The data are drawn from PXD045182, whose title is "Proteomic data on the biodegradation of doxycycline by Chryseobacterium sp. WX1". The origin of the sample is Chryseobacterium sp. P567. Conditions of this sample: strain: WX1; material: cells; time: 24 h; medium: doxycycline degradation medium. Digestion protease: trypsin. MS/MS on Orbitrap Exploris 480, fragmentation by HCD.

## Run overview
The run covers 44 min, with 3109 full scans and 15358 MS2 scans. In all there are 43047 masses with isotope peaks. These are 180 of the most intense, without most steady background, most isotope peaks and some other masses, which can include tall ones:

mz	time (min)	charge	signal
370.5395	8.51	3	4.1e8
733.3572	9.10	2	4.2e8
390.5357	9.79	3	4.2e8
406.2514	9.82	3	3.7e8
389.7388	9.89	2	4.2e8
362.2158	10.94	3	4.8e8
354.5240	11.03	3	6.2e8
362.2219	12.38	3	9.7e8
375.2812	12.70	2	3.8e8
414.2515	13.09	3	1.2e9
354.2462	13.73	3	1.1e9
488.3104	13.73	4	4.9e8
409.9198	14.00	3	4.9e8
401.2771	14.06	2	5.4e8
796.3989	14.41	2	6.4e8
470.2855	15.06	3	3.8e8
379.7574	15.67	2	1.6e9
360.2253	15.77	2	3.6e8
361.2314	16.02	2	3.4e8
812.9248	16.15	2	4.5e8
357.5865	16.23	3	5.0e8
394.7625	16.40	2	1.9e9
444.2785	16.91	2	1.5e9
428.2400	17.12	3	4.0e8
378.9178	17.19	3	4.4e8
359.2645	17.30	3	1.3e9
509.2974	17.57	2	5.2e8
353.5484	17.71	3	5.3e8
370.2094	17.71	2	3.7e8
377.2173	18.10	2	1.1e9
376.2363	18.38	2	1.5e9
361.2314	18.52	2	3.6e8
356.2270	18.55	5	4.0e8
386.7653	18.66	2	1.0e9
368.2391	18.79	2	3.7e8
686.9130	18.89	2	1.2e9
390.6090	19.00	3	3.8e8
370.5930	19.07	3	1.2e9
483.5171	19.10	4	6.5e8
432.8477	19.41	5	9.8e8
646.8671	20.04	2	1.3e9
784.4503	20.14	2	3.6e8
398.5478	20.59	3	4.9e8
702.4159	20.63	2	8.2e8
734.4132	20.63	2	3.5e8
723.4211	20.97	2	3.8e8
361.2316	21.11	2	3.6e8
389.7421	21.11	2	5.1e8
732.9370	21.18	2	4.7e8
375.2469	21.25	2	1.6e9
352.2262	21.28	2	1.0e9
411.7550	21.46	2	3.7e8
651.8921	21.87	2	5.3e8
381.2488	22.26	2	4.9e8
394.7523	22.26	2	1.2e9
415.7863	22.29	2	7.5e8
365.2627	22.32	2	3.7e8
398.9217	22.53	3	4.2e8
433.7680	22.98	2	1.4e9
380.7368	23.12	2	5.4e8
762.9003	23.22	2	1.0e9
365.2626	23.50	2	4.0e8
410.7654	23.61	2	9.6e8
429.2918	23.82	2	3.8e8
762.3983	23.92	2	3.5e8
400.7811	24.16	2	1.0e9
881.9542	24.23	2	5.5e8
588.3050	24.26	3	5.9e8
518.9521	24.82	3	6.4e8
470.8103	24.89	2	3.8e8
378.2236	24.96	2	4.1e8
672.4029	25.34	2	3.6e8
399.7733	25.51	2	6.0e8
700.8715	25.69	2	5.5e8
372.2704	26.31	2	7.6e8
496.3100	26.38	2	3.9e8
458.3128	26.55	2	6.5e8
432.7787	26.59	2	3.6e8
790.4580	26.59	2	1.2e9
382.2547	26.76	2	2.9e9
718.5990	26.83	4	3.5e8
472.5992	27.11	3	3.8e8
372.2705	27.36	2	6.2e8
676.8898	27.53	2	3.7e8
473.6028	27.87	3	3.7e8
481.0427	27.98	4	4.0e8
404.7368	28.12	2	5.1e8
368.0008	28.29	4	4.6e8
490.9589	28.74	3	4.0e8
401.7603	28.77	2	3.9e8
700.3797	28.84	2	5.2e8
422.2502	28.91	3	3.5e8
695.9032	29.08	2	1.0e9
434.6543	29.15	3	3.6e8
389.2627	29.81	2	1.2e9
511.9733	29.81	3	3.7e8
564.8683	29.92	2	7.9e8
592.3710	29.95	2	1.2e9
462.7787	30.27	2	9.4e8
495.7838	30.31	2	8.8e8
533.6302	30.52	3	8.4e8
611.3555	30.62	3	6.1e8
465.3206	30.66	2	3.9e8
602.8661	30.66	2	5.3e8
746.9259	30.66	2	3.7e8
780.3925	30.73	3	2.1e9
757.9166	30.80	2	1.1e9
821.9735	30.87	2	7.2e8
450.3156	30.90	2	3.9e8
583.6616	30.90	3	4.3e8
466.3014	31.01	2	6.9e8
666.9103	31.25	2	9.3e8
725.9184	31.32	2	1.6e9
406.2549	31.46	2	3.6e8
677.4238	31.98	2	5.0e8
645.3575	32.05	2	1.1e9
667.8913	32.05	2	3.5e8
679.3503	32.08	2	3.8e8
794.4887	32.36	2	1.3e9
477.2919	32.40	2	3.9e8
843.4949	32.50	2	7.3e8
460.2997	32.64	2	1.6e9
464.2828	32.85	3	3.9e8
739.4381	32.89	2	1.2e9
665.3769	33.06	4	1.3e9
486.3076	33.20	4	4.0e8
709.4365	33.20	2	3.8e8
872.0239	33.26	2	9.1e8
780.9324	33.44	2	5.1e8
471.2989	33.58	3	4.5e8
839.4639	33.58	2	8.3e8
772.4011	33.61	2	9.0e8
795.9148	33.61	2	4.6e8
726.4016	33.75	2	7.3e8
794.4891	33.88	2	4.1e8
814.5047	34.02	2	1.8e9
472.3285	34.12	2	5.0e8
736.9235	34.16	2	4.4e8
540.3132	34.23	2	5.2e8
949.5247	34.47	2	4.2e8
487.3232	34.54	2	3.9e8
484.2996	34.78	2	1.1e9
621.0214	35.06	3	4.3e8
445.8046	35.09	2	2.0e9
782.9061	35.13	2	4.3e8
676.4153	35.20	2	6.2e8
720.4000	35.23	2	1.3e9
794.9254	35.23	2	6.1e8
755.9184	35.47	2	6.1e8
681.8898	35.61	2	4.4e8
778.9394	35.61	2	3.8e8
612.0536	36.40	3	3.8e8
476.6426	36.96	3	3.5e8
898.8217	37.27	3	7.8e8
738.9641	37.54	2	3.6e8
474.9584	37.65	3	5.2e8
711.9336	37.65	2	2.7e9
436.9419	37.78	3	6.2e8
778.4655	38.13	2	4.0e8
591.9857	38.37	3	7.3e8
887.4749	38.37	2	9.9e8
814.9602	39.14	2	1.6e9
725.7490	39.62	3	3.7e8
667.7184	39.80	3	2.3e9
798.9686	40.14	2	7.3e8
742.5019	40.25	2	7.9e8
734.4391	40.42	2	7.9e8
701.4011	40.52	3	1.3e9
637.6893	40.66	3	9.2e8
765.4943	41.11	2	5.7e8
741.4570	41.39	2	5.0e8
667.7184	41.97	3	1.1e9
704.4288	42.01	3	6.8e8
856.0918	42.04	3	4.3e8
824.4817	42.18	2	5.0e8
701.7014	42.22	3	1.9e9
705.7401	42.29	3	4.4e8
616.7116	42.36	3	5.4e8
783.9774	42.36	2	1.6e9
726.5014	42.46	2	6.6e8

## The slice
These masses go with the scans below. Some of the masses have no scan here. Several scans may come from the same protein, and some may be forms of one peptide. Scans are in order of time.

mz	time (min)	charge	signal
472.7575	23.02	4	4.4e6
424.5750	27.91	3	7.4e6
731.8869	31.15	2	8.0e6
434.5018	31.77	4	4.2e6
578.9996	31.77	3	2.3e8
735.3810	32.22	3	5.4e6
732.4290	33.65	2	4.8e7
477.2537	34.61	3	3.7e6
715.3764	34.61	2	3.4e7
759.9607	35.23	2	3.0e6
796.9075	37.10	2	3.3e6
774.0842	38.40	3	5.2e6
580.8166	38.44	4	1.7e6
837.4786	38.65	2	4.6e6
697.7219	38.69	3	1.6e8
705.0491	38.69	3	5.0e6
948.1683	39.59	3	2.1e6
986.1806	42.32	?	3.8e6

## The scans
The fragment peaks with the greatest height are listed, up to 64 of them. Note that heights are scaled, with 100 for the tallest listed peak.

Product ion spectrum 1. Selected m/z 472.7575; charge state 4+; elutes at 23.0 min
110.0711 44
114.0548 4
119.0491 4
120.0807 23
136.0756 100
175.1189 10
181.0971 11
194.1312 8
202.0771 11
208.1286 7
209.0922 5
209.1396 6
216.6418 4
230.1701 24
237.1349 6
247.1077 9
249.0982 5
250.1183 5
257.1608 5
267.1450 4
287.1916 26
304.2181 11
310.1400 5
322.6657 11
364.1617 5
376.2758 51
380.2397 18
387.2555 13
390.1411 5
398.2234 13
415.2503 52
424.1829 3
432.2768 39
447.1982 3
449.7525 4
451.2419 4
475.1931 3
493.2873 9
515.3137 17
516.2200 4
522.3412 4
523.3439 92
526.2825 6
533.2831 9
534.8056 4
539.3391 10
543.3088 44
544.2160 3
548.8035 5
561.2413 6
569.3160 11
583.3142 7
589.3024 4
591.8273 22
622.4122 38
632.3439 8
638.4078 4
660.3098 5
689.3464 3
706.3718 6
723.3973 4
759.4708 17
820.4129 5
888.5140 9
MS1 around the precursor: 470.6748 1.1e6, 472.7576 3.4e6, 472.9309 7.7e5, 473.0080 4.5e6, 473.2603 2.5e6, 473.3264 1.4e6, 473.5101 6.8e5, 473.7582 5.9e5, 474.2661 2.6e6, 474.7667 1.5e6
Match: [TMT6plex]-GQQYNT[Dehydrated]PEHVFK[TMT6plex]
Match confidence: 0.90
Also possible: none
Labelled peaks: 376.2758 [y1] | 523.3439 [y2] | 622.4122 [y3] | 759.4708 [y4] | 380.2397 [y4++] | 888.5140 [y5] | 493.2873 [y6++] | 534.8056 [y7++] | 591.8273 [y8++] | 287.1916 [b1] | 415.2503 [b2] | 543.3088 [b3] | 706.3718 [b4] | 820.4129 [b5] | 583.3142 [y8-NH3++] | 398.2234 [b2-NH3] | 526.2825 [b3-NH3] | 689.3464 [b4-NH3] | 387.2555 [a2] | 515.3137 [a3] | 181.0971 [int T[Dehydrated]P] | 209.1396 [int HV-CO] | 237.1349 [int HV] | 310.1400 [int T[Dehydrated]PE] | 364.1617 [int PEH] | 424.1829 [int NT[Dehydrated]PE] | 447.1982 [int T[Dehydrated]PEH] | 110.0711 [immonium H] | 120.0807 [immonium F] | 136.0756 [immonium Y] | 230.1701 [cleaved tag]

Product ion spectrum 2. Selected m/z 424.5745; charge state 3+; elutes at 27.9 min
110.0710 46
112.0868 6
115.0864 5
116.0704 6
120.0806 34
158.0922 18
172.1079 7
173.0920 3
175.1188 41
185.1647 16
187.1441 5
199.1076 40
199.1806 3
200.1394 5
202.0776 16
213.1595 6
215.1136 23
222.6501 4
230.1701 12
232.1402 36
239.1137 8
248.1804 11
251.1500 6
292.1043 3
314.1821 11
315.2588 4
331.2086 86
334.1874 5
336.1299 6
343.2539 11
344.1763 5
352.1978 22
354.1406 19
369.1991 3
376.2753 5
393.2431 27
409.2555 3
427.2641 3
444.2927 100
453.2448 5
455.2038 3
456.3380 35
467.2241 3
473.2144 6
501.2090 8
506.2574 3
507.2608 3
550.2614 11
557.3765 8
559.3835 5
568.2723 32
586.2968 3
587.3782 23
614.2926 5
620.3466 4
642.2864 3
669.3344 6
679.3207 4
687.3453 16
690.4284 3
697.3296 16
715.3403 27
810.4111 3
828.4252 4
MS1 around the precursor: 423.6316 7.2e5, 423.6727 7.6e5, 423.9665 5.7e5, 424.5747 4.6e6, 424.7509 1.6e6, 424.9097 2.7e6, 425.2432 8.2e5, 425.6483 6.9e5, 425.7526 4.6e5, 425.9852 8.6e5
Match: TLHTDFIIVGR
Match confidence: 0.99
Also possible: none
Labelled peaks: 175.1188 [y1] | 232.1402 [y2] | 331.2086 [y3] | 444.2927 [y4] | 222.6501 [y4++] | 557.3765 [y5] | 352.1978 [b3] | 453.2448 [b4] | 568.2723 [b5] | 715.3403 [b6] | 828.4252 [b7] | 158.0922 [y1-NH3] | 215.1136 [y2-NH3] | 314.1821 [y3-NH3] | 427.2641 [y4-NH3] | 334.1874 [b3-H2O] | 550.2614 [b5-H2O] | 697.3296 [b6-H2O] | 810.4111 [b7-H2O] | 187.1441 [a2] | 687.3453 [a6] | 185.1647 [int IV-CO] | 213.1595 [int IV] | 239.1137 [int HT] | 251.1500 [int LH] | 336.1299 [int HTD-H2O] | 354.1406 [int HTD] | 467.2241 [int LHTD] | 501.2090 [int HTDF] | 110.0710 [immonium H] | 112.0868 [immonium R-NH3] | 120.0806 [immonium F]

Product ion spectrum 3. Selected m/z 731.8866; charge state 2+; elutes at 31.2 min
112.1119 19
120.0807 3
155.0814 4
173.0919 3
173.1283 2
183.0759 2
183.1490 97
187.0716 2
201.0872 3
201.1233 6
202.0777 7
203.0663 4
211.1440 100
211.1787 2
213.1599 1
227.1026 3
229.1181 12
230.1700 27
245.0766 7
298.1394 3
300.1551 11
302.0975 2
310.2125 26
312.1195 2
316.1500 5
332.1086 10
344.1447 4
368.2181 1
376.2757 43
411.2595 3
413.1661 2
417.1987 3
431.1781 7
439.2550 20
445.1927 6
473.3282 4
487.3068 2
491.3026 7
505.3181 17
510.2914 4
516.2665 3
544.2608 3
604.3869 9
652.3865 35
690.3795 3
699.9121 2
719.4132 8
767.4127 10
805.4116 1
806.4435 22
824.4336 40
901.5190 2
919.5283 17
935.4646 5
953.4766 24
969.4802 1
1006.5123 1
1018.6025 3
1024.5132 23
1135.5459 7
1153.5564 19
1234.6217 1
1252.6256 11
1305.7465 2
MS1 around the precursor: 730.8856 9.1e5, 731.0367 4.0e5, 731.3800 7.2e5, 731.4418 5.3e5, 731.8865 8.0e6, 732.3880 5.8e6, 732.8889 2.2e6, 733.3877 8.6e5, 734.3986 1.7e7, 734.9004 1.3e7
Match: ISDEVLSDLDK[TMT6plex]
Match confidence: 0.90
Also possible: none
Labelled peaks: 376.2757 [y1] | 491.3026 [y2] | 604.3869 [y3] | 719.4132 [y4] | 806.4435 [y5] | 919.5283 [y6] | 1018.6025 [y7] | 201.1233 [b2] | 316.1500 [b3] | 445.1927 [b4] | 544.2608 [b5] | 901.5190 [y6-H2O] | 298.1394 [b3-H2O] | 173.1283 [a2] | 417.1987 [a4] | 516.2665 [a5] | 230.1700 [cleaved tag]

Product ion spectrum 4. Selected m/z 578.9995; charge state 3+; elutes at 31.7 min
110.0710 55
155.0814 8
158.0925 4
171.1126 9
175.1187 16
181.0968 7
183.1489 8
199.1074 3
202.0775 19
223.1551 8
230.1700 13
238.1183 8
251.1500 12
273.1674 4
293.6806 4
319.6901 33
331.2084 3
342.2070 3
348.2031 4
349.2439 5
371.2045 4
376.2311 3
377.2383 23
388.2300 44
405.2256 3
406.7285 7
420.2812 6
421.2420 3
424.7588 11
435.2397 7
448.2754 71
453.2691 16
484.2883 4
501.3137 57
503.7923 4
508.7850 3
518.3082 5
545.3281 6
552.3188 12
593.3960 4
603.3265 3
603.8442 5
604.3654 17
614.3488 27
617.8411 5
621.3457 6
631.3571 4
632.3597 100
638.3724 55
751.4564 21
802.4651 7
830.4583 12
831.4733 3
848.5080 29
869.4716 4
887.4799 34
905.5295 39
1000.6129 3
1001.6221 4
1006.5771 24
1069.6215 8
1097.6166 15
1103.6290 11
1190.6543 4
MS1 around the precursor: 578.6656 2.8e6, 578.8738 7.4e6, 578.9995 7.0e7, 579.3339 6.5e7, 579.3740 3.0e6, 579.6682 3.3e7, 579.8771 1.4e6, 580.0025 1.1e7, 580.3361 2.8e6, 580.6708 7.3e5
Match: [TMT6plex]-FAPSPTGPLHLGGVR
Match confidence: 0.99
Also possible: none
Labelled peaks: 175.1187 [y1] | 331.2084 [y3] | 388.2300 [y4] | 501.3137 [y5] | 638.3724 [y6] | 319.6901 [y6++] | 751.4564 [y7] | 376.2311 [y7++] | 848.5080 [y8] | 424.7588 [y8++] | 905.5295 [y9] | 453.2691 [y9++] | 1006.5771 [y10] | 503.7923 [y10++] | 1103.6290 [y11] | 552.3188 [y11++] | 1190.6543 [y12] | 377.2383 [b1] | 448.2754 [b2] | 545.3281 [b3] | 632.3597 [b4] | 830.4583 [b6] | 887.4799 [b7] | 1097.6166 [b9] | 617.8411 [b10++] | 158.0925 [y1-NH3] | 371.2045 [y4-NH3] | 484.2883 [y5-NH3] | 621.3457 [y6-NH3] | 614.3488 [b4-H2O] | 869.4716 [b7-H2O] | 349.2439 [a1] | 420.2812 [a2] | 604.3654 [a4] | 802.4651 [a6] | 1069.6215 [a9] | 155.0814 [int GP] | 171.1126 [int LG] | 181.0968 [int PT-H2O] | 199.1074 [int PT] | 223.1551 [int LH-CO] | 251.1500 [int LH] | 348.2031 [int PLH] | 405.2256 [int GPLH] | 518.3082 [int PLHLG] | 603.3265 [int PTGPLH] | 110.0710 [immonium H] | 230.1700 [cleaved tag]

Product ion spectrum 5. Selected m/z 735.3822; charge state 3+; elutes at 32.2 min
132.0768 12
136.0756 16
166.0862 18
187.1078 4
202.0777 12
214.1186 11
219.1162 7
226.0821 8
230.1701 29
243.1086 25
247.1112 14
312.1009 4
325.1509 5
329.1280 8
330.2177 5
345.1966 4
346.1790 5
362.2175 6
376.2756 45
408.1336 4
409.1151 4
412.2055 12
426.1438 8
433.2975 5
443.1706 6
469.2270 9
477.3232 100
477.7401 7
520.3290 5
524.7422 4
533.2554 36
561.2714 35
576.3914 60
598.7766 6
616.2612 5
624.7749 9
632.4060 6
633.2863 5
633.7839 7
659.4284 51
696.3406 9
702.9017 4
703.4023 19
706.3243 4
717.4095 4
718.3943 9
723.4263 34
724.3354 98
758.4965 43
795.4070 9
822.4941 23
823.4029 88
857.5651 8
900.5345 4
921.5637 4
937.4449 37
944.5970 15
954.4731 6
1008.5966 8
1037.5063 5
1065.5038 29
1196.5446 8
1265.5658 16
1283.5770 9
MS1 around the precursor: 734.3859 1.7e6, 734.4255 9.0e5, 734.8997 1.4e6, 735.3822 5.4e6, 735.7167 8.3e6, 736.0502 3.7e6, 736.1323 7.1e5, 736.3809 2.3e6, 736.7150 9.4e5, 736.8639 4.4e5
Match: [TMT6plex]-DSEYVNQMSVVM[Oxidation]VTK[TMT6plex]
Match confidence: 0.99
Also possible: none
Labelled peaks: 376.2756 [y1] | 477.3232 [y2] | 576.3914 [y3] | 723.4263 [y4] | 362.2175 [y4++] | 822.4941 [y5] | 921.5637 [y6] | 1008.5966 [y7] | 345.1966 [b1] | 561.2714 [b3] | 724.3354 [b4] | 823.4029 [b5] | 937.4449 [b6] | 1065.5038 [b7] | 1196.5446 [b8] | 1283.5770 [b9] | 659.4284 [y4-CH4SO] | 330.2177 [y4-CH4SO++] | 758.4965 [y5-CH4SO] | 857.5651 [y6-CH4SO] | 944.5970 [y7-CH4SO] | 706.3243 [b4-H2O] | 1265.5658 [b9-H2O] | 696.3406 [a4] | 795.4070 [a5] | 1037.5063 [a7] | 187.1078 [int SV] | 214.1186 [int VN] | 219.1162 [int VM[Oxidation]-CO] | 243.1086 [int NQ] | 247.1112 [int VM[Oxidation]] | 346.1790 [int VVM[Oxidation]] | 136.0756 [immonium Y] | 230.1701 [cleaved tag]

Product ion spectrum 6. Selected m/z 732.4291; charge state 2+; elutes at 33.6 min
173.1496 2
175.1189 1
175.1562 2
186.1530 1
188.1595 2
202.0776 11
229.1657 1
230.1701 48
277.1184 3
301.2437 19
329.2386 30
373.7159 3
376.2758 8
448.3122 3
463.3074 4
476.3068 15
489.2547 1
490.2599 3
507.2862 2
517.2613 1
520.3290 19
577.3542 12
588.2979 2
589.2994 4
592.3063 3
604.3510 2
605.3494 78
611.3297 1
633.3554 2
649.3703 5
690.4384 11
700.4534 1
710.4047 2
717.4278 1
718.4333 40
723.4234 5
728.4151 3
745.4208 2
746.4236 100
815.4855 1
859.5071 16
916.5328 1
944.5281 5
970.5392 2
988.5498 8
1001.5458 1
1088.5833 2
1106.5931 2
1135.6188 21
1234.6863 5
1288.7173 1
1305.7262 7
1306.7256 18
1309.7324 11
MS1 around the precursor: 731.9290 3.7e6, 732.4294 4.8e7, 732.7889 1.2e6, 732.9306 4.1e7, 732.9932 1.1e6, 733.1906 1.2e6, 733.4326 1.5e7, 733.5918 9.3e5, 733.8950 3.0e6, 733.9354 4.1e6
Match: [TMT6plex]-VFEIPEGSK[TMT6plex]
Match confidence: 0.99
Also possible: none
Labelled peaks: 376.2758 [y1] | 463.3074 [y2] | 520.3290 [y3] | 649.3703 [y4] | 746.4236 [y5] | 373.7159 [y5++] | 859.5071 [y6] | 988.5498 [y7] | 1135.6188 [y8] | 329.2386 [b1] | 476.3068 [b2] | 605.3494 [b3] | 718.4333 [b4] | 815.4855 [b5] | 944.5281 [b6] | 1001.5458 [b7] | 1088.5833 [b8] | 728.4151 [y5-H2O] | 970.5392 [y7-H2O] | 301.2437 [a1] | 448.3122 [a2] | 577.3542 [a3] | 690.4384 [a4] | 916.5328 [a6] | 723.4234 [precursor-H2O++] | 277.1184 [int FE] | 230.1701 [cleaved tag]

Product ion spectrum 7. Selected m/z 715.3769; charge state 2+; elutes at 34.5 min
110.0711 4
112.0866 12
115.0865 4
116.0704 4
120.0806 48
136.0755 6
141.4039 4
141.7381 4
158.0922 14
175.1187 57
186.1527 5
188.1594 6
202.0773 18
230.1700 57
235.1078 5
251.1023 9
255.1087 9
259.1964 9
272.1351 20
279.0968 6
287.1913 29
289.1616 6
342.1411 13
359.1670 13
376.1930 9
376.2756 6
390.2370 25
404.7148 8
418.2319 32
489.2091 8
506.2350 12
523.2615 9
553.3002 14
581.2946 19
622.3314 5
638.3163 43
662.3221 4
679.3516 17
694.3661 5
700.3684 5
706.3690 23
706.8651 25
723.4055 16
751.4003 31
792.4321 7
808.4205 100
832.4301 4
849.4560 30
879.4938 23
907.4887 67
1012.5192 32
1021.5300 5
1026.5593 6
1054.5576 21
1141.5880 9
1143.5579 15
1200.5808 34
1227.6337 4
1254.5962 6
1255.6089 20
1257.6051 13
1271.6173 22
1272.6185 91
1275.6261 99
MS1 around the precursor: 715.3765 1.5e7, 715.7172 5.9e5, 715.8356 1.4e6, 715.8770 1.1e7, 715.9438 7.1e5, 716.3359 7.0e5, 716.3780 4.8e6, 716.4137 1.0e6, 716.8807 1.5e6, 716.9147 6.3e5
Match: [TMT6plex]-GMYGLGVFSNR
Match confidence: 0.99
Also possible: none
Labelled peaks: 175.1187 [y1] | 289.1616 [y2] | 376.1930 [y3] | 523.2615 [y4] | 622.3314 [y5] | 679.3516 [y6] | 792.4321 [y7] | 849.4560 [y8] | 1012.5192 [y9] | 1143.5579 [y10] | 287.1913 [b1] | 418.2319 [b2] | 581.2946 [b3] | 638.3163 [b4] | 751.4003 [b5] | 808.4205 [b6] | 907.4887 [b7] | 1054.5576 [b8] | 1141.5880 [b9] | 158.0922 [y1-NH3] | 272.1351 [y2-NH3] | 359.1670 [y3-NH3] | 506.2350 [y4-NH3] | 662.3221 [y6-NH3] | 832.4301 [y8-NH3] | 259.1964 [a1] | 390.2370 [a2] | 553.3002 [a3] | 723.4055 [a5] | 879.4938 [a7] | 1026.5593 [a8] | 706.3690 [precursor-H2O++] | 706.8651 [precursor-NH3++] | 235.1078 [int FS] | 112.0866 [immonium R-NH3] | 120.0806 [immonium F] | 136.0755 [immonium Y] | 230.1700 [cleaved tag]

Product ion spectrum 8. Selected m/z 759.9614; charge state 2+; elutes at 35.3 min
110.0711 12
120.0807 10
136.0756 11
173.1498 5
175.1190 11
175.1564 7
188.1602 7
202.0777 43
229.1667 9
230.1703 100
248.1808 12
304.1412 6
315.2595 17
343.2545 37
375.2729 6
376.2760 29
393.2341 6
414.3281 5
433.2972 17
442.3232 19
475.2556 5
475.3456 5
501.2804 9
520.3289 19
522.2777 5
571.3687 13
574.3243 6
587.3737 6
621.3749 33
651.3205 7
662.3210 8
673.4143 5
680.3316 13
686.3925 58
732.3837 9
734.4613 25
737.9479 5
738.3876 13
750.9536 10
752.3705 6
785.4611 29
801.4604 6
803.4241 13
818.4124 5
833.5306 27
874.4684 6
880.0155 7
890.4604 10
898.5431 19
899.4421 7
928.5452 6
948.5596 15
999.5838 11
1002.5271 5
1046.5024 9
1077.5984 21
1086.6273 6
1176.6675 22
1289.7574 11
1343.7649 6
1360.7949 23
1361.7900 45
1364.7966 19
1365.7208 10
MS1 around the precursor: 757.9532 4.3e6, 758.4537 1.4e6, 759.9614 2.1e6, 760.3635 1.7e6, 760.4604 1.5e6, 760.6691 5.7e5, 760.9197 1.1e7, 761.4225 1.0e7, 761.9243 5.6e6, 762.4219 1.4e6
Match: [TMT6plex]-LVEDVITSGK[TMT6plex]
Match confidence: 0.99
Also possible: none
Labelled peaks: 376.2760 [y1] | 433.2972 [y2] | 520.3289 [y3] | 621.3749 [y4] | 734.4613 [y5] | 833.5306 [y6] | 948.5596 [y7] | 1077.5984 [y8] | 1176.6675 [y9] | 343.2545 [b1] | 442.3232 [b2] | 571.3687 [b3] | 686.3925 [b4] | 785.4611 [b5] | 898.5431 [b6] | 999.5838 [b7] | 1086.6273 [b8] | 315.2595 [a1] | 414.3281 [a2] | 750.9536 [precursor-H2O++] | 230.1703 [cleaved tag]

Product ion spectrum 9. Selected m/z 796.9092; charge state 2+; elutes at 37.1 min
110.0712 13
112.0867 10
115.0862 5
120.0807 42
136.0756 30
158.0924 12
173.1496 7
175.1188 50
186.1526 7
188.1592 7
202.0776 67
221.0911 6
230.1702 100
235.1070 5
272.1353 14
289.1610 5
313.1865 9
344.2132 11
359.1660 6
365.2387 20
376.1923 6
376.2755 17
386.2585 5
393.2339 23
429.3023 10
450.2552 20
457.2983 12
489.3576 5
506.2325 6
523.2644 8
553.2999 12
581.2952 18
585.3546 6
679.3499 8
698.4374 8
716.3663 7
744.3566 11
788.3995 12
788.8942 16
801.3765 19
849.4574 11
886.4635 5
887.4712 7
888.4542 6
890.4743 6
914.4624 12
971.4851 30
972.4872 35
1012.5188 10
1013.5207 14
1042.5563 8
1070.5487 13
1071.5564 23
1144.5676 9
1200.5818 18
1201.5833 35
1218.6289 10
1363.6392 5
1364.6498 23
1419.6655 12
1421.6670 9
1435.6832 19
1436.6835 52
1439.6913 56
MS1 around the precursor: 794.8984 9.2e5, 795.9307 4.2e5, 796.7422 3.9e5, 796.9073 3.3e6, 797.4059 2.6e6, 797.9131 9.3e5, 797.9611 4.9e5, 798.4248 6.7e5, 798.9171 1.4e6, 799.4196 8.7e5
Relative to scan 7, the neutral mass is about 163.06 Da heavier. The peaks in common include scan 7's y1, y2, y3, y4, y6, y8 and y9. Shifted by that mass: scan 7's b1 to 450.2552 (b2 here), b2 to 581.2952 (b3 here), b3 to 744.3566 (b4 here), b4 to 801.3765 (b5 here), b5 to 914.4624 (b6 here).
Match: [TMT6plex]-YGMYGLGVFSNR
Match confidence: 0.99
Also possible: none
Labelled peaks: 175.1188 [y1] | 289.1610 [y2] | 376.1923 [y3] | 523.2644 [y4] | 679.3499 [y6] | 849.4574 [y8] | 1012.5188 [y9] | 1200.5818 [y11] | 393.2339 [b1] | 450.2552 [b2] | 581.2952 [b3] | 744.3566 [b4] | 801.3765 [b5] | 914.4624 [b6] | 971.4851 [b7] | 1070.5487 [b8] | 158.0924 [y1-NH3] | 272.1353 [y2-NH3] | 359.1660 [y3-NH3] | 506.2325 [y4-NH3] | 365.2387 [a1] | 553.2999 [a3] | 716.3663 [a4] | 886.4635 [a6] | 1042.5563 [a8] | 788.3995 [precursor-NH3++] | 112.0867 [immonium R-NH3] | 120.0807 [immonium F] | 136.0756 [immonium Y] | 230.1702 [cleaved tag] | 788.8942 [precursor-NH3++ isotope] | 972.4872 [b7 isotope]

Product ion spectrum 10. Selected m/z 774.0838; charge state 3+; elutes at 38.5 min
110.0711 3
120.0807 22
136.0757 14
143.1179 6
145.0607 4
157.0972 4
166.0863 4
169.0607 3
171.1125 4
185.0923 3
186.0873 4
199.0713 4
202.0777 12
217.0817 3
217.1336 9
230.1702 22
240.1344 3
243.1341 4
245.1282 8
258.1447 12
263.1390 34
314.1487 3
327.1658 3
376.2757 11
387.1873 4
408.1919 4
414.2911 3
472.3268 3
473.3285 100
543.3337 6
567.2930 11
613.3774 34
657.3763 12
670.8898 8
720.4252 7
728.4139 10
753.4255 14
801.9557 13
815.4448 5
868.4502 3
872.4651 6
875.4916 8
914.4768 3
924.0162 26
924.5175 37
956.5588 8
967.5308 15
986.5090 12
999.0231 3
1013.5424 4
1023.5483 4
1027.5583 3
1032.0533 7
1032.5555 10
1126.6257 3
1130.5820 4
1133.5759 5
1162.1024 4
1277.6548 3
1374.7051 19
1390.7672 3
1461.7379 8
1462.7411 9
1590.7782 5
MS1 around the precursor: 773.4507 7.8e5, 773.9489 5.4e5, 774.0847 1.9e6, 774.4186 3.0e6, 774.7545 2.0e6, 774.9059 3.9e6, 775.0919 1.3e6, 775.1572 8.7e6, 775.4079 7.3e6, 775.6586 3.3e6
Match: SGIESPFYVDLRPLASDPK[TMT6plex]
Match confidence: 0.99
Also possible: none
Labelled peaks: 376.2757 [y1] | 473.3285 [y2] | 956.5588 [y7] | 613.3774 [y9++] | 670.8898 [y10++] | 720.4252 [y11++] | 801.9557 [y12++] | 875.4916 [y13++] | 924.0162 [y14++] | 967.5308 [y15++] | 1032.0533 [y16++] | 145.0607 [b2] | 258.1447 [b3] | 387.1873 [b4] | 1461.7379 [b13] | 657.3763 [y4-H2O] | 728.4139 [y5-H2O] | 1023.5483 [y16-NH3++] | 240.1344 [b3-H2O] | 143.1179 [int GI-CO] | 157.0972 [int SP-CO] | 171.1125 [int GI] | 185.0923 [int SP] | 199.0713 [int ES-H2O] | 217.0817 [int ES] | 217.1336 [int PF-CO] | 243.1341 [int IE] | 245.1282 [int PF] | 263.1390 [int YV] | 408.1919 [int PFY] | 120.0807 [immonium F] | 136.0757 [immonium Y] | 230.1702 [cleaved tag] | 924.5175 [y14++ isotope] | 1032.5555 [y16++ isotope] | 1462.7411 [b13 isotope]

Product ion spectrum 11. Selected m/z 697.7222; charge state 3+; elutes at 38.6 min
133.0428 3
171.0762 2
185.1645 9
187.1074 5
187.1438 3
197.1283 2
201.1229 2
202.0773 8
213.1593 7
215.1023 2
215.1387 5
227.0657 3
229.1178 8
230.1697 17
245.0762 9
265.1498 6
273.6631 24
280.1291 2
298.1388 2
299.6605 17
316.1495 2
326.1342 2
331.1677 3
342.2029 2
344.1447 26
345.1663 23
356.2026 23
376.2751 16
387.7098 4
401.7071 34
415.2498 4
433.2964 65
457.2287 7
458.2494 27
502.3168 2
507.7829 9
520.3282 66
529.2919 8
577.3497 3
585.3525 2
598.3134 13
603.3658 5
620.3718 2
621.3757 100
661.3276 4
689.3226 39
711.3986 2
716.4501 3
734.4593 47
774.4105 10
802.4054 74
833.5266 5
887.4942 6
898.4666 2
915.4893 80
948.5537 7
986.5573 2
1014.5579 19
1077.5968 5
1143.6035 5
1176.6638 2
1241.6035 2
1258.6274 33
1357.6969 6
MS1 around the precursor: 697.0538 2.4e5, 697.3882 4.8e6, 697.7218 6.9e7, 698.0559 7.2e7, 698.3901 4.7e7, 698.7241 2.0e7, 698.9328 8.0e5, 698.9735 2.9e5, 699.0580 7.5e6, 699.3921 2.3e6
Relative to scan 8, the neutral mass is about 572.24 Da heavier. Shared peaks include that scan's y2, y3, y4, y5, y6, y7, y8 and y9. Shifted by that mass: scan 8's b1 to 915.4893 (b6 here), b2 to 1014.5579 (b7 here), b3 to 1143.6035 (b8 here), b4 to 1258.6274 (b9 here), b5 to 1357.6969 (b10 here).
Match: [TMT6plex]-GQNC[Carbamidomethyl]LLVEDVITSGK[TMT6plex]
Match confidence: 0.99
Also possible: none
Labelled peaks: 376.2751 [y1] | 433.2964 [y2] | 520.3282 [y3] | 621.3757 [y4] | 734.4593 [y5] | 833.5266 [y6] | 948.5537 [y7] | 1077.5968 [y8] | 1176.6638 [y9] | 415.2498 [b2] | 529.2919 [b3] | 689.3226 [b4] | 802.4054 [b5] | 915.4893 [b6] | 1014.5579 [b7] | 1143.6035 [b8] | 1258.6274 [b9] | 1357.6969 [b10] | 502.3168 [y3-H2O] | 603.3658 [y4-H2O] | 716.4501 [y5-H2O] | 898.4666 [b6-NH3] | 1241.6035 [b9-NH3] | 661.3276 [a4] | 774.4105 [a5] | 887.4942 [a6] | 986.5573 [a7] | 185.1645 [int LV-CO] | 187.1074 [int DV-CO] | 187.1438 [int IT-CO] | 197.1283 [int IT-H2O] | 201.1229 [int VE-CO] | 213.1593 [int LV] | 215.1023 [int DV] | 215.1387 [int IT] | 227.0657 [int ED-H2O] | 229.1178 [int VE] | 245.0762 [int ED] | 326.1342 [int VED-H2O] | 342.2029 [int LVE] | 344.1447 [int VED] | 457.2287 [int LVED] | 133.0428 [immonium C(cam)] | 230.1697 [cleaved tag]

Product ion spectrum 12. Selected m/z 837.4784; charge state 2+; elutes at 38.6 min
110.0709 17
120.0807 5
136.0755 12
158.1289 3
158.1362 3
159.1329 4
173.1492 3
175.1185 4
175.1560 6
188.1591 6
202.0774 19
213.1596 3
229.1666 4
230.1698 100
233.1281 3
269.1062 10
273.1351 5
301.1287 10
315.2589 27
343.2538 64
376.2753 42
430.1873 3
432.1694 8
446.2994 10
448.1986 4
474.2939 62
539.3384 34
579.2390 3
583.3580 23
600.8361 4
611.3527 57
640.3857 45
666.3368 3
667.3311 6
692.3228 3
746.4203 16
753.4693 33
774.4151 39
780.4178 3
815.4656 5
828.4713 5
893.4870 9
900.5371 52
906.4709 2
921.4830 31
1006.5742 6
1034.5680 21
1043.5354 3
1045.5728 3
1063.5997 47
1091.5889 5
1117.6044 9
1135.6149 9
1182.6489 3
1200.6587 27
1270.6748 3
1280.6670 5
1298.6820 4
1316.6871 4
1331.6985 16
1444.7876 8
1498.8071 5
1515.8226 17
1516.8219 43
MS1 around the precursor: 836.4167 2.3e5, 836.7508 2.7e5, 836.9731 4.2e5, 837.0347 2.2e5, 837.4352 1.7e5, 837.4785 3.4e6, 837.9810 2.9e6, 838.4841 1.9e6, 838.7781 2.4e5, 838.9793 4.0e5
Match: [TMT6plex]-LMHYFLTYK[TMT6plex]
Match confidence: 0.99
Also possible: none
Labelled peaks: 376.2753 [y1] | 539.3384 [y2] | 640.3857 [y3] | 753.4693 [y4] | 900.5371 [y5] | 1063.5997 [y6] | 1200.6587 [y7] | 600.8361 [y7++] | 1331.6985 [y8] | 343.2538 [b1] | 474.2939 [b2] | 611.3527 [b3] | 774.4151 [b4] | 921.4830 [b5] | 1034.5680 [b6] | 1135.6149 [b7] | 1298.6820 [b8] | 1182.6489 [y7-H2O] | 1117.6044 [b7-H2O] | 1280.6670 [b8-H2O] | 315.2589 [a1] | 446.2994 [a2] | 583.3580 [a3] | 746.4203 [a4] | 893.4870 [a5] | 1006.5742 [a6] | 1270.6748 [a8] | 828.4713 [precursor-H2O++] | 269.1062 [int MH] | 273.1351 [int HY-CO] | 301.1287 [int HY] | 432.1694 [int MHY] | 448.1986 [int HYF] | 579.2390 [int MHYF] | 110.0709 [immonium H] | 120.0807 [immonium F] | 136.0755 [immonium Y] | 230.1698 [cleaved tag]

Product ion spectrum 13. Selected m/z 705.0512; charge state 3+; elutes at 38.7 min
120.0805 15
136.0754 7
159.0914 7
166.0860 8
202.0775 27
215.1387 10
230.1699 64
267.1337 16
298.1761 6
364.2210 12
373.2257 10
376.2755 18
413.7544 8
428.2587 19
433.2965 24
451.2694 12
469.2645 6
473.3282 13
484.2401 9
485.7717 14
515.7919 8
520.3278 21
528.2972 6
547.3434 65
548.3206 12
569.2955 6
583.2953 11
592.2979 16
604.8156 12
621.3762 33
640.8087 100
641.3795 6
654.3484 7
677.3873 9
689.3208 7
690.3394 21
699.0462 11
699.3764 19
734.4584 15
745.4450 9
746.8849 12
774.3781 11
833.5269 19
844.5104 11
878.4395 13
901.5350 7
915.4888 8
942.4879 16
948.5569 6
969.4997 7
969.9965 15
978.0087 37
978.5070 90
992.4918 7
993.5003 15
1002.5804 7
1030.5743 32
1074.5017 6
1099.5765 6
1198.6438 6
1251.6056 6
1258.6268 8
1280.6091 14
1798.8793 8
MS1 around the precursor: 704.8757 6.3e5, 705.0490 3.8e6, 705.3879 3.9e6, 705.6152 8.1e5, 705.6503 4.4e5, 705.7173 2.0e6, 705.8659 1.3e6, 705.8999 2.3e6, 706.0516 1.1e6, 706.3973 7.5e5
Compared with scan 11, the neutral mass is about 21.99 Da heavier. Shared peaks include scan 11's b6, y1, y2, y3, y4, y5, y6 and y7. Moved by the same mass: that scan's b9 to 1280.6091, y8 to 1099.5765, y9 to 1198.6438.
Match: [TMT6plex]-GQNC[Carbamidomethyl]LLVEDVITSGK[TMT6plex], carrying a sodium ion in place of a proton (+21.982 Da) at an undetermined site
Match confidence: 0.90
Also possible: none
Labelled peaks: 376.2755 [y1] | 433.2965 [y2] | 520.3278 [y3] | 621.3762 [y4] | 734.4584 [y5] | 833.5269 [y6] | 948.5569 [y7] | 1099.5765 [y8] | 1198.6438 [y9] | 689.3208 [b4] | 915.4888 [b6] | 1280.6091 [b9] | 699.0462 [precursor-H2O+++] | 699.3764 [precursor-NH3+++] | 230.1699 [cleaved tag]

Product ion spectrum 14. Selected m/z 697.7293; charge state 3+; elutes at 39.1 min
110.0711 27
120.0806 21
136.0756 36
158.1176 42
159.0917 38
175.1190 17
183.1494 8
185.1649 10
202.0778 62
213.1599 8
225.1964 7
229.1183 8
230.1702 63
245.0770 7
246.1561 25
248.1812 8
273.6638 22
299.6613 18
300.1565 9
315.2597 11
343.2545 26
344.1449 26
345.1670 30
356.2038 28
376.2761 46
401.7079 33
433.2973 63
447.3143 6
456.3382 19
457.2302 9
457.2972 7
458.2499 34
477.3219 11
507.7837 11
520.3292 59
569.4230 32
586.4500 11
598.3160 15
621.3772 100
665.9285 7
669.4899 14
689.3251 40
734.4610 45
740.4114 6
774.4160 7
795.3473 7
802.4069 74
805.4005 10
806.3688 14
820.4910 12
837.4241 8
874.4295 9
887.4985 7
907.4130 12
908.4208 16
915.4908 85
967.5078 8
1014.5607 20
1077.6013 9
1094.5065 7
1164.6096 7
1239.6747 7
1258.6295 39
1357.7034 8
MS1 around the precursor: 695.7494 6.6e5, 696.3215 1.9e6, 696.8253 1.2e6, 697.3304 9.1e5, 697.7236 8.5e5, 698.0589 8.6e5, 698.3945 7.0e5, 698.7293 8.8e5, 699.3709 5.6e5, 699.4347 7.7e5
Same precursor as scan 11. Shared peaks include scan 11's b9, b10, y1, y2, y3, y4, y5 and y8.
Match: [TMT6plex]-GQNC[Carbamidomethyl]LLVEDVITSGK[TMT6plex]
Match confidence: 0.90
Also possible: none
Labelled peaks: 376.2761 [y1] | 433.2973 [y2] | 520.3292 [y3] | 621.3772 [y4] | 734.4610 [y5] | 1077.6013 [y8] | 689.3251 [b4] | 802.4069 [b5] | 915.4908 [b6] | 1014.5607 [b7] | 1258.6295 [b9] | 1357.7034 [b10] | 774.4160 [a5] | 887.4985 [a6] | 344.1449 [int VED] | 457.2302 [int LVED] | 230.1702 [cleaved tag]

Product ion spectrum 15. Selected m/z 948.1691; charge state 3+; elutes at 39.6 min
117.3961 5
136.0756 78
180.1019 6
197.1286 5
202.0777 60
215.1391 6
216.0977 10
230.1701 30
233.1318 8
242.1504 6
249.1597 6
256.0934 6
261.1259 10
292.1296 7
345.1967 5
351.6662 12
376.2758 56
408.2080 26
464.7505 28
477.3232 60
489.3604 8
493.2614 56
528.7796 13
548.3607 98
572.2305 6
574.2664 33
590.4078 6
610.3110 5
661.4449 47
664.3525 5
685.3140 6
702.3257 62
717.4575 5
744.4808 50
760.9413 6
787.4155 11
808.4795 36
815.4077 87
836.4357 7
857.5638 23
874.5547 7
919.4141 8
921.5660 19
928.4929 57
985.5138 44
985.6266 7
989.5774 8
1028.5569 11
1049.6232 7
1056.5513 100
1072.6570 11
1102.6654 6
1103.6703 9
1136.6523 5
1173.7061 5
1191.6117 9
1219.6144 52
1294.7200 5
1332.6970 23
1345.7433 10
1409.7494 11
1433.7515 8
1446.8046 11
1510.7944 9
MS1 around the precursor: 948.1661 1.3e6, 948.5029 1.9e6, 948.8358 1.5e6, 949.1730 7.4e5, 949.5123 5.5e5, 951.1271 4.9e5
Match: [TMT6plex]-DNDQLLGAYLTN[Deamidated]GTSQIM[Oxidation]IATK[TMT6plex]
Match confidence: 0.98
Also possible: none
Labelled peaks: 376.2758 [y1] | 477.3232 [y2] | 548.3607 [y3] | 661.4449 [y4] | 808.4795 [y5] | 921.5660 [y6] | 1049.6232 [y7] | 1136.6523 [y8] | 1294.7200 [y10] | 1409.7494 [y11] | 1510.7944 [y12] | 345.1967 [b1] | 574.2664 [b3] | 702.3257 [b4] | 815.4077 [b5] | 928.4929 [b6] | 985.5138 [b7] | 1056.5513 [b8] | 1219.6144 [b9] | 1332.6970 [b10] | 1433.7515 [b11] | 744.4808 [y5-CH4SO] | 857.5638 [y6-CH4SO] | 985.6266 [y7-CH4SO] | 1072.6570 [y8-CH4SO] | 1173.7061 [y9-CH4SO] | 1345.7433 [y11-CH4SO] | 1446.8046 [y12-CH4SO] | 787.4155 [a5] | 1028.5569 [a8] | 1191.6117 [a9] | 197.1286 [int LT-H2O] | 215.1391 [int LT] | 216.0977 [int SQ] | 233.1318 [int IM[Oxidation]-CO] | 242.1504 [int QL] | 261.1259 [int IM[Oxidation]] | 292.1296 [int GAY] | 136.0756 [immonium Y] | 230.1701 [cleaved tag]

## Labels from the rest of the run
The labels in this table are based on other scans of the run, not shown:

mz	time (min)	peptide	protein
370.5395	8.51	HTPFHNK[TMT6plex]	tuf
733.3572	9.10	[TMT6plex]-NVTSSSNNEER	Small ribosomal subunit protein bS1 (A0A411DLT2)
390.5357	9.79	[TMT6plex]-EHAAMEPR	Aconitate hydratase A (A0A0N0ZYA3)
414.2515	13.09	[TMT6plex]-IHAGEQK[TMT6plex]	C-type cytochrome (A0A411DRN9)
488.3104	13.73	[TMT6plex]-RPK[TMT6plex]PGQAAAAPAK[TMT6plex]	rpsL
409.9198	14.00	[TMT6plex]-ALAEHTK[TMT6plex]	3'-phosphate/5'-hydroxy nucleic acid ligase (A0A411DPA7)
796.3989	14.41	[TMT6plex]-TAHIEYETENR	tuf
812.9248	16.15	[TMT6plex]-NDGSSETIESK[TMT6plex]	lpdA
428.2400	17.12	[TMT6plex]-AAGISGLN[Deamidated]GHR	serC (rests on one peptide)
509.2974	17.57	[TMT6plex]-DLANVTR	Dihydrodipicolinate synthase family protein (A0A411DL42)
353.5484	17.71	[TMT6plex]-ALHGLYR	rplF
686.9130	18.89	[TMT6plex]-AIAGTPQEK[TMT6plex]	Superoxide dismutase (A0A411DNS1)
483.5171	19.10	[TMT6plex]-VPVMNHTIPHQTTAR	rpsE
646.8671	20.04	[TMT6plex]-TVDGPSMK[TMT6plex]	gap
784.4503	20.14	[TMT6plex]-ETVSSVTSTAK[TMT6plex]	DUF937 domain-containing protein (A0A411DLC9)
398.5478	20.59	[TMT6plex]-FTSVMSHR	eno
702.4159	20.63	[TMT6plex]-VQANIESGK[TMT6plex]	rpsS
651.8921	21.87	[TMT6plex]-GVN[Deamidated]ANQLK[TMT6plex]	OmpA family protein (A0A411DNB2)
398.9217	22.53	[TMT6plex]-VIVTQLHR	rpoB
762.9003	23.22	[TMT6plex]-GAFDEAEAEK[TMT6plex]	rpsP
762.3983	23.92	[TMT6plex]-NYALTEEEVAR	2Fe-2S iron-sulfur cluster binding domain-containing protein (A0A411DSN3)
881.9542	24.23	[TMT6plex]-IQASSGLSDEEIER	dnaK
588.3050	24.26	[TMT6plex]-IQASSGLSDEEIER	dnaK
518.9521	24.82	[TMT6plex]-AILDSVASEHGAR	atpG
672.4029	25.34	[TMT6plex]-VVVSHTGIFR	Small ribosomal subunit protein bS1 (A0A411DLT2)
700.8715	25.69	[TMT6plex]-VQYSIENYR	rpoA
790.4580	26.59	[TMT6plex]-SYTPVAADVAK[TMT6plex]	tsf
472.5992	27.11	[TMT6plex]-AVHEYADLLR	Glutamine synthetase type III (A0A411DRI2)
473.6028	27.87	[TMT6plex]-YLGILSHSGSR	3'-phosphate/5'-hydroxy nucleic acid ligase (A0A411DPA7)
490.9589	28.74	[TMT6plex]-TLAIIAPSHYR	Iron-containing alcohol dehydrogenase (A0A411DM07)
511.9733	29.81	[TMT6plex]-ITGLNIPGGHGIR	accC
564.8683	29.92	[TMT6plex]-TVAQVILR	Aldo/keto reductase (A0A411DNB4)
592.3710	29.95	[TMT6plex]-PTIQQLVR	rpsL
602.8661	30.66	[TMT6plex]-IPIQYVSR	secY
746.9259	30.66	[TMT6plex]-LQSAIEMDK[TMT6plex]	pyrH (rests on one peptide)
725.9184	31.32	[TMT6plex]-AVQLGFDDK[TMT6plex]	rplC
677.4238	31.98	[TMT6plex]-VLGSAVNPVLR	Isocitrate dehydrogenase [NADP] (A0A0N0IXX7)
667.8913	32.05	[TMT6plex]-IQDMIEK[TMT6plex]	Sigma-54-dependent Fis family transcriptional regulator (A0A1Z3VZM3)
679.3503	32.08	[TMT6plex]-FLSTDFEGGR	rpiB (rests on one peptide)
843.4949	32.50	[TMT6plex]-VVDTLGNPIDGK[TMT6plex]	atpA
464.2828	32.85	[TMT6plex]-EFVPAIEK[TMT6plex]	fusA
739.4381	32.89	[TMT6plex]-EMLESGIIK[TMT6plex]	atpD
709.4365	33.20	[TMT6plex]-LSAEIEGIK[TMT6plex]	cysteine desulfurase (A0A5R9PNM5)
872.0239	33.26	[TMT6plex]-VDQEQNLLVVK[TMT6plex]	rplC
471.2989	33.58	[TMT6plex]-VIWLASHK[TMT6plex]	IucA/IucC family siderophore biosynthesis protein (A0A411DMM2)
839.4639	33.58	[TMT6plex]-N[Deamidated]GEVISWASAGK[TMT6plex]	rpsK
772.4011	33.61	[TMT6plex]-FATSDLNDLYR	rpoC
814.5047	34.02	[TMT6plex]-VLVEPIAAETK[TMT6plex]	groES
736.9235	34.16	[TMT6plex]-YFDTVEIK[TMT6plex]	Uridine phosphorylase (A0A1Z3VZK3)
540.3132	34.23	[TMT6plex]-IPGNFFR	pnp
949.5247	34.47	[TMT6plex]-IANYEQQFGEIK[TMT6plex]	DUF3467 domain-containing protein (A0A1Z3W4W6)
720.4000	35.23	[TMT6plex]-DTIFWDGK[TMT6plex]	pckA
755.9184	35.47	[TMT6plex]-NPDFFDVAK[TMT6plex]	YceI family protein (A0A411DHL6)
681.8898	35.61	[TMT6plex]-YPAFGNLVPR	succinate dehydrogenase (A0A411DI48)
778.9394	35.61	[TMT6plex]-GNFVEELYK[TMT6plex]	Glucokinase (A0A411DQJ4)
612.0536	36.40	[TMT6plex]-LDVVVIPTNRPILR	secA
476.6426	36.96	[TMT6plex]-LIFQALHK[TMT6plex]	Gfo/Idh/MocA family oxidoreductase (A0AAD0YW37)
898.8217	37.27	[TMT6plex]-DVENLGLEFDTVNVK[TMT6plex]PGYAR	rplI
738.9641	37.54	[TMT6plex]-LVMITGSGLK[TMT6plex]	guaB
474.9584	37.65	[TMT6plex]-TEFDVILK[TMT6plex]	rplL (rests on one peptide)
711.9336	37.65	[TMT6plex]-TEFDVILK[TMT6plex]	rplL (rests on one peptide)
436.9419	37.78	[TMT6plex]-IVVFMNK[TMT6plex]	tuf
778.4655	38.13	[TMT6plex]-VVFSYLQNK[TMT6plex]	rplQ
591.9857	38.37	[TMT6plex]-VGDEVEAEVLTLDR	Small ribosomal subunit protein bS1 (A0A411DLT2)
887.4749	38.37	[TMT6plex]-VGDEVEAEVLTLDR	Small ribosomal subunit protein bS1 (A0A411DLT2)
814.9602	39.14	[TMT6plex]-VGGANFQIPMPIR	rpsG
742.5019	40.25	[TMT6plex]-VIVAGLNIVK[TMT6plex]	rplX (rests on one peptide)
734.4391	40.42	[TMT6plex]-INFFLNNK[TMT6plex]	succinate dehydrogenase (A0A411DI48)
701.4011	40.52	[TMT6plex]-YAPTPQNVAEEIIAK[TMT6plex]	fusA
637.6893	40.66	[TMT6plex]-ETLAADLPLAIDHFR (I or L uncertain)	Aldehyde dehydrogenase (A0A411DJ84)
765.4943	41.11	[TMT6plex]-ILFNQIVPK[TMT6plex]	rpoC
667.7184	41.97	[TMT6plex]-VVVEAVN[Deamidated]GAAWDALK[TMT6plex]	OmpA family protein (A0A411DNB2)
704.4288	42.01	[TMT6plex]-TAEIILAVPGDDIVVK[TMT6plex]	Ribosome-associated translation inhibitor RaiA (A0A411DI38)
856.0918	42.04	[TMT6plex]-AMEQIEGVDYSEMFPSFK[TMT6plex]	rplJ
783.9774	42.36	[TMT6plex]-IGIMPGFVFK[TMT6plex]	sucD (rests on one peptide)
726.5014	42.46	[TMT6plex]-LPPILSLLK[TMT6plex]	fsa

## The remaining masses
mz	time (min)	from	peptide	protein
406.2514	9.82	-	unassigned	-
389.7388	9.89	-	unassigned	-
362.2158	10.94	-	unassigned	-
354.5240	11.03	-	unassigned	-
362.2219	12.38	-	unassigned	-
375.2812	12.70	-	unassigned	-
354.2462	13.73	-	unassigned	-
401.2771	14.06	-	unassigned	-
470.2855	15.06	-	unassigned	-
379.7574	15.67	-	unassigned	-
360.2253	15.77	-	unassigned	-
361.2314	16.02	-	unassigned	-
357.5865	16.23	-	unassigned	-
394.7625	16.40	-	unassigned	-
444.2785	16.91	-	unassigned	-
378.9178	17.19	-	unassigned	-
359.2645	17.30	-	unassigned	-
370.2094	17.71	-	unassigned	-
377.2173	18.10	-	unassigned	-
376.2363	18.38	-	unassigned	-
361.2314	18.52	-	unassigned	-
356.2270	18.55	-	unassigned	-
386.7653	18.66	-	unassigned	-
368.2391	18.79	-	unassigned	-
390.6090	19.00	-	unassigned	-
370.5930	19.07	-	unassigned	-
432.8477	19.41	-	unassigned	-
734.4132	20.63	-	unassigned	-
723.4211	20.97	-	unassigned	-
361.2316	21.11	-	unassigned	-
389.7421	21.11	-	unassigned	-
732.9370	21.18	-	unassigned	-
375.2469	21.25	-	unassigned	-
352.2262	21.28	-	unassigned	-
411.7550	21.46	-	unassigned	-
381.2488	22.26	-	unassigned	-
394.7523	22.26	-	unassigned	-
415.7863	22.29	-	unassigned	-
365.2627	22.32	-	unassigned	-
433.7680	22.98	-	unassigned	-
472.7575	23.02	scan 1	[TMT6plex]-GQQYNT[Dehydrated]PEHVFK[TMT6plex]	pyrE
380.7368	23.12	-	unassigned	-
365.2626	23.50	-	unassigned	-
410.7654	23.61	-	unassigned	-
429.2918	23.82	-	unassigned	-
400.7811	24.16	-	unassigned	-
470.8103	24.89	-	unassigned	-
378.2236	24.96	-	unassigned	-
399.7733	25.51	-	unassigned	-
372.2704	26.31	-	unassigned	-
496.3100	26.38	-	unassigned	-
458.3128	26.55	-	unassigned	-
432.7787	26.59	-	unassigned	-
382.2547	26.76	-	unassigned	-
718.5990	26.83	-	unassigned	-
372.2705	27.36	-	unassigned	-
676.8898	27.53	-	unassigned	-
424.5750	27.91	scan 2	TLHTDFIIVGR	pyrE
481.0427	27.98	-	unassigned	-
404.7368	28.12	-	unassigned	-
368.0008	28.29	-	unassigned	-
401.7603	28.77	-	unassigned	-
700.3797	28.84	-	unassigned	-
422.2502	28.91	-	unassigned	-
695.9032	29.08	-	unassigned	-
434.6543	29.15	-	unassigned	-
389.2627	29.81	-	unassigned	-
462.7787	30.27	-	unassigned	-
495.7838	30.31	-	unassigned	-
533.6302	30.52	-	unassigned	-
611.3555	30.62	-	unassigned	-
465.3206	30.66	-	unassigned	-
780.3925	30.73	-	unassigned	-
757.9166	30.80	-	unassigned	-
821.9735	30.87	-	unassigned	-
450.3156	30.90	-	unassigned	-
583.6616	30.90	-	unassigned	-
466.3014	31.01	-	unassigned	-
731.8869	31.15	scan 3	ISDEVLSDLDK[TMT6plex]	gyrA
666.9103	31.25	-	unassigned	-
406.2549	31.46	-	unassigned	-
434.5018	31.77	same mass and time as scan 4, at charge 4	[TMT6plex]-FAPSPTGPLHLGGVR	gltX
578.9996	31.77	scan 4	[TMT6plex]-FAPSPTGPLHLGGVR	gltX
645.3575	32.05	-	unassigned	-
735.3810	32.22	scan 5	[TMT6plex]-DSEYVNQMSVVM[Oxidation]VTK[TMT6plex]	gyrA
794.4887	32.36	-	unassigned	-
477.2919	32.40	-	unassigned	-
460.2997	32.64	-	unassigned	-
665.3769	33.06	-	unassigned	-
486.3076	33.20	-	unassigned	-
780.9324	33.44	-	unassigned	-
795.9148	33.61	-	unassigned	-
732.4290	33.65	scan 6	[TMT6plex]-VFEIPEGSK[TMT6plex]	gyrA
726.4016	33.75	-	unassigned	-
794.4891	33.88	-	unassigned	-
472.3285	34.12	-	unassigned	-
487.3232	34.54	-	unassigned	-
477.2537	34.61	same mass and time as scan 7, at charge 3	[TMT6plex]-GMYGLGVFSNR	gyrA
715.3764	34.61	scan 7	[TMT6plex]-GMYGLGVFSNR	gyrA
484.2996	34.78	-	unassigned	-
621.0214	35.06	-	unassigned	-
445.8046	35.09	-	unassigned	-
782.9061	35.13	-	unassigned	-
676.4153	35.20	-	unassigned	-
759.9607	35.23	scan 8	[TMT6plex]-LVEDVITSGK[TMT6plex]	pyrE
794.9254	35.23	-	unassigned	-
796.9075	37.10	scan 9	[TMT6plex]-YGMYGLGVFSNR	gyrA
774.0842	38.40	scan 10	SGIESPFYVDLRPLASDPK[TMT6plex]	pyrE
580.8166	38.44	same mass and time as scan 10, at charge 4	SGIESPFYVDLRPLASDPK[TMT6plex]	pyrE
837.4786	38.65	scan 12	[TMT6plex]-LMHYFLTYK[TMT6plex]	inorganic diphosphatase (A0AAD1DUA9)
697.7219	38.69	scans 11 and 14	[TMT6plex]-GQNC[Carbamidomethyl]LLVEDVITSGK[TMT6plex]	pyrE
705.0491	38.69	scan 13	[TMT6plex]-GQNC[Carbamidomethyl]LLVEDVITSGK[TMT6plex] plus a sodium ion in place of a proton (+21.982 Da), site not determined	pyrE
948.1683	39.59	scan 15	[TMT6plex]-DNDQLLGAYLTN[Deamidated]GTSQIM[Oxidation]IATK[TMT6plex]	gyrA
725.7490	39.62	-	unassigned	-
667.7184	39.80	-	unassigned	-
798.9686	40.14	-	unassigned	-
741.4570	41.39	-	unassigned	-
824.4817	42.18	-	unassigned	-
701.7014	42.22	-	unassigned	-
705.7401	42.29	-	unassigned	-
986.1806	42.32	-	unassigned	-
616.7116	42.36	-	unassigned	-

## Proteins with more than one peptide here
- Scans 1, 2, 8, 10, 11, 13 and 14: 5 peptides of Orotate phosphoribosyltransferase (pyrE, A0A1Z3W4F0, Chryseobacterium indologenes). These scans cover residues 26-44, 110-124 and 403-425 of its 459 residues.
- Scans 3, 5, 6, 7, 9 and 15: 6 peptides of DNA gyrase subunit A (gyrA, A0A411DIH4, Chryseobacterium indologenes). These scans cover residues 50-61, 130-140, 571-579, 609-623 and 650-671 of its 864 residues.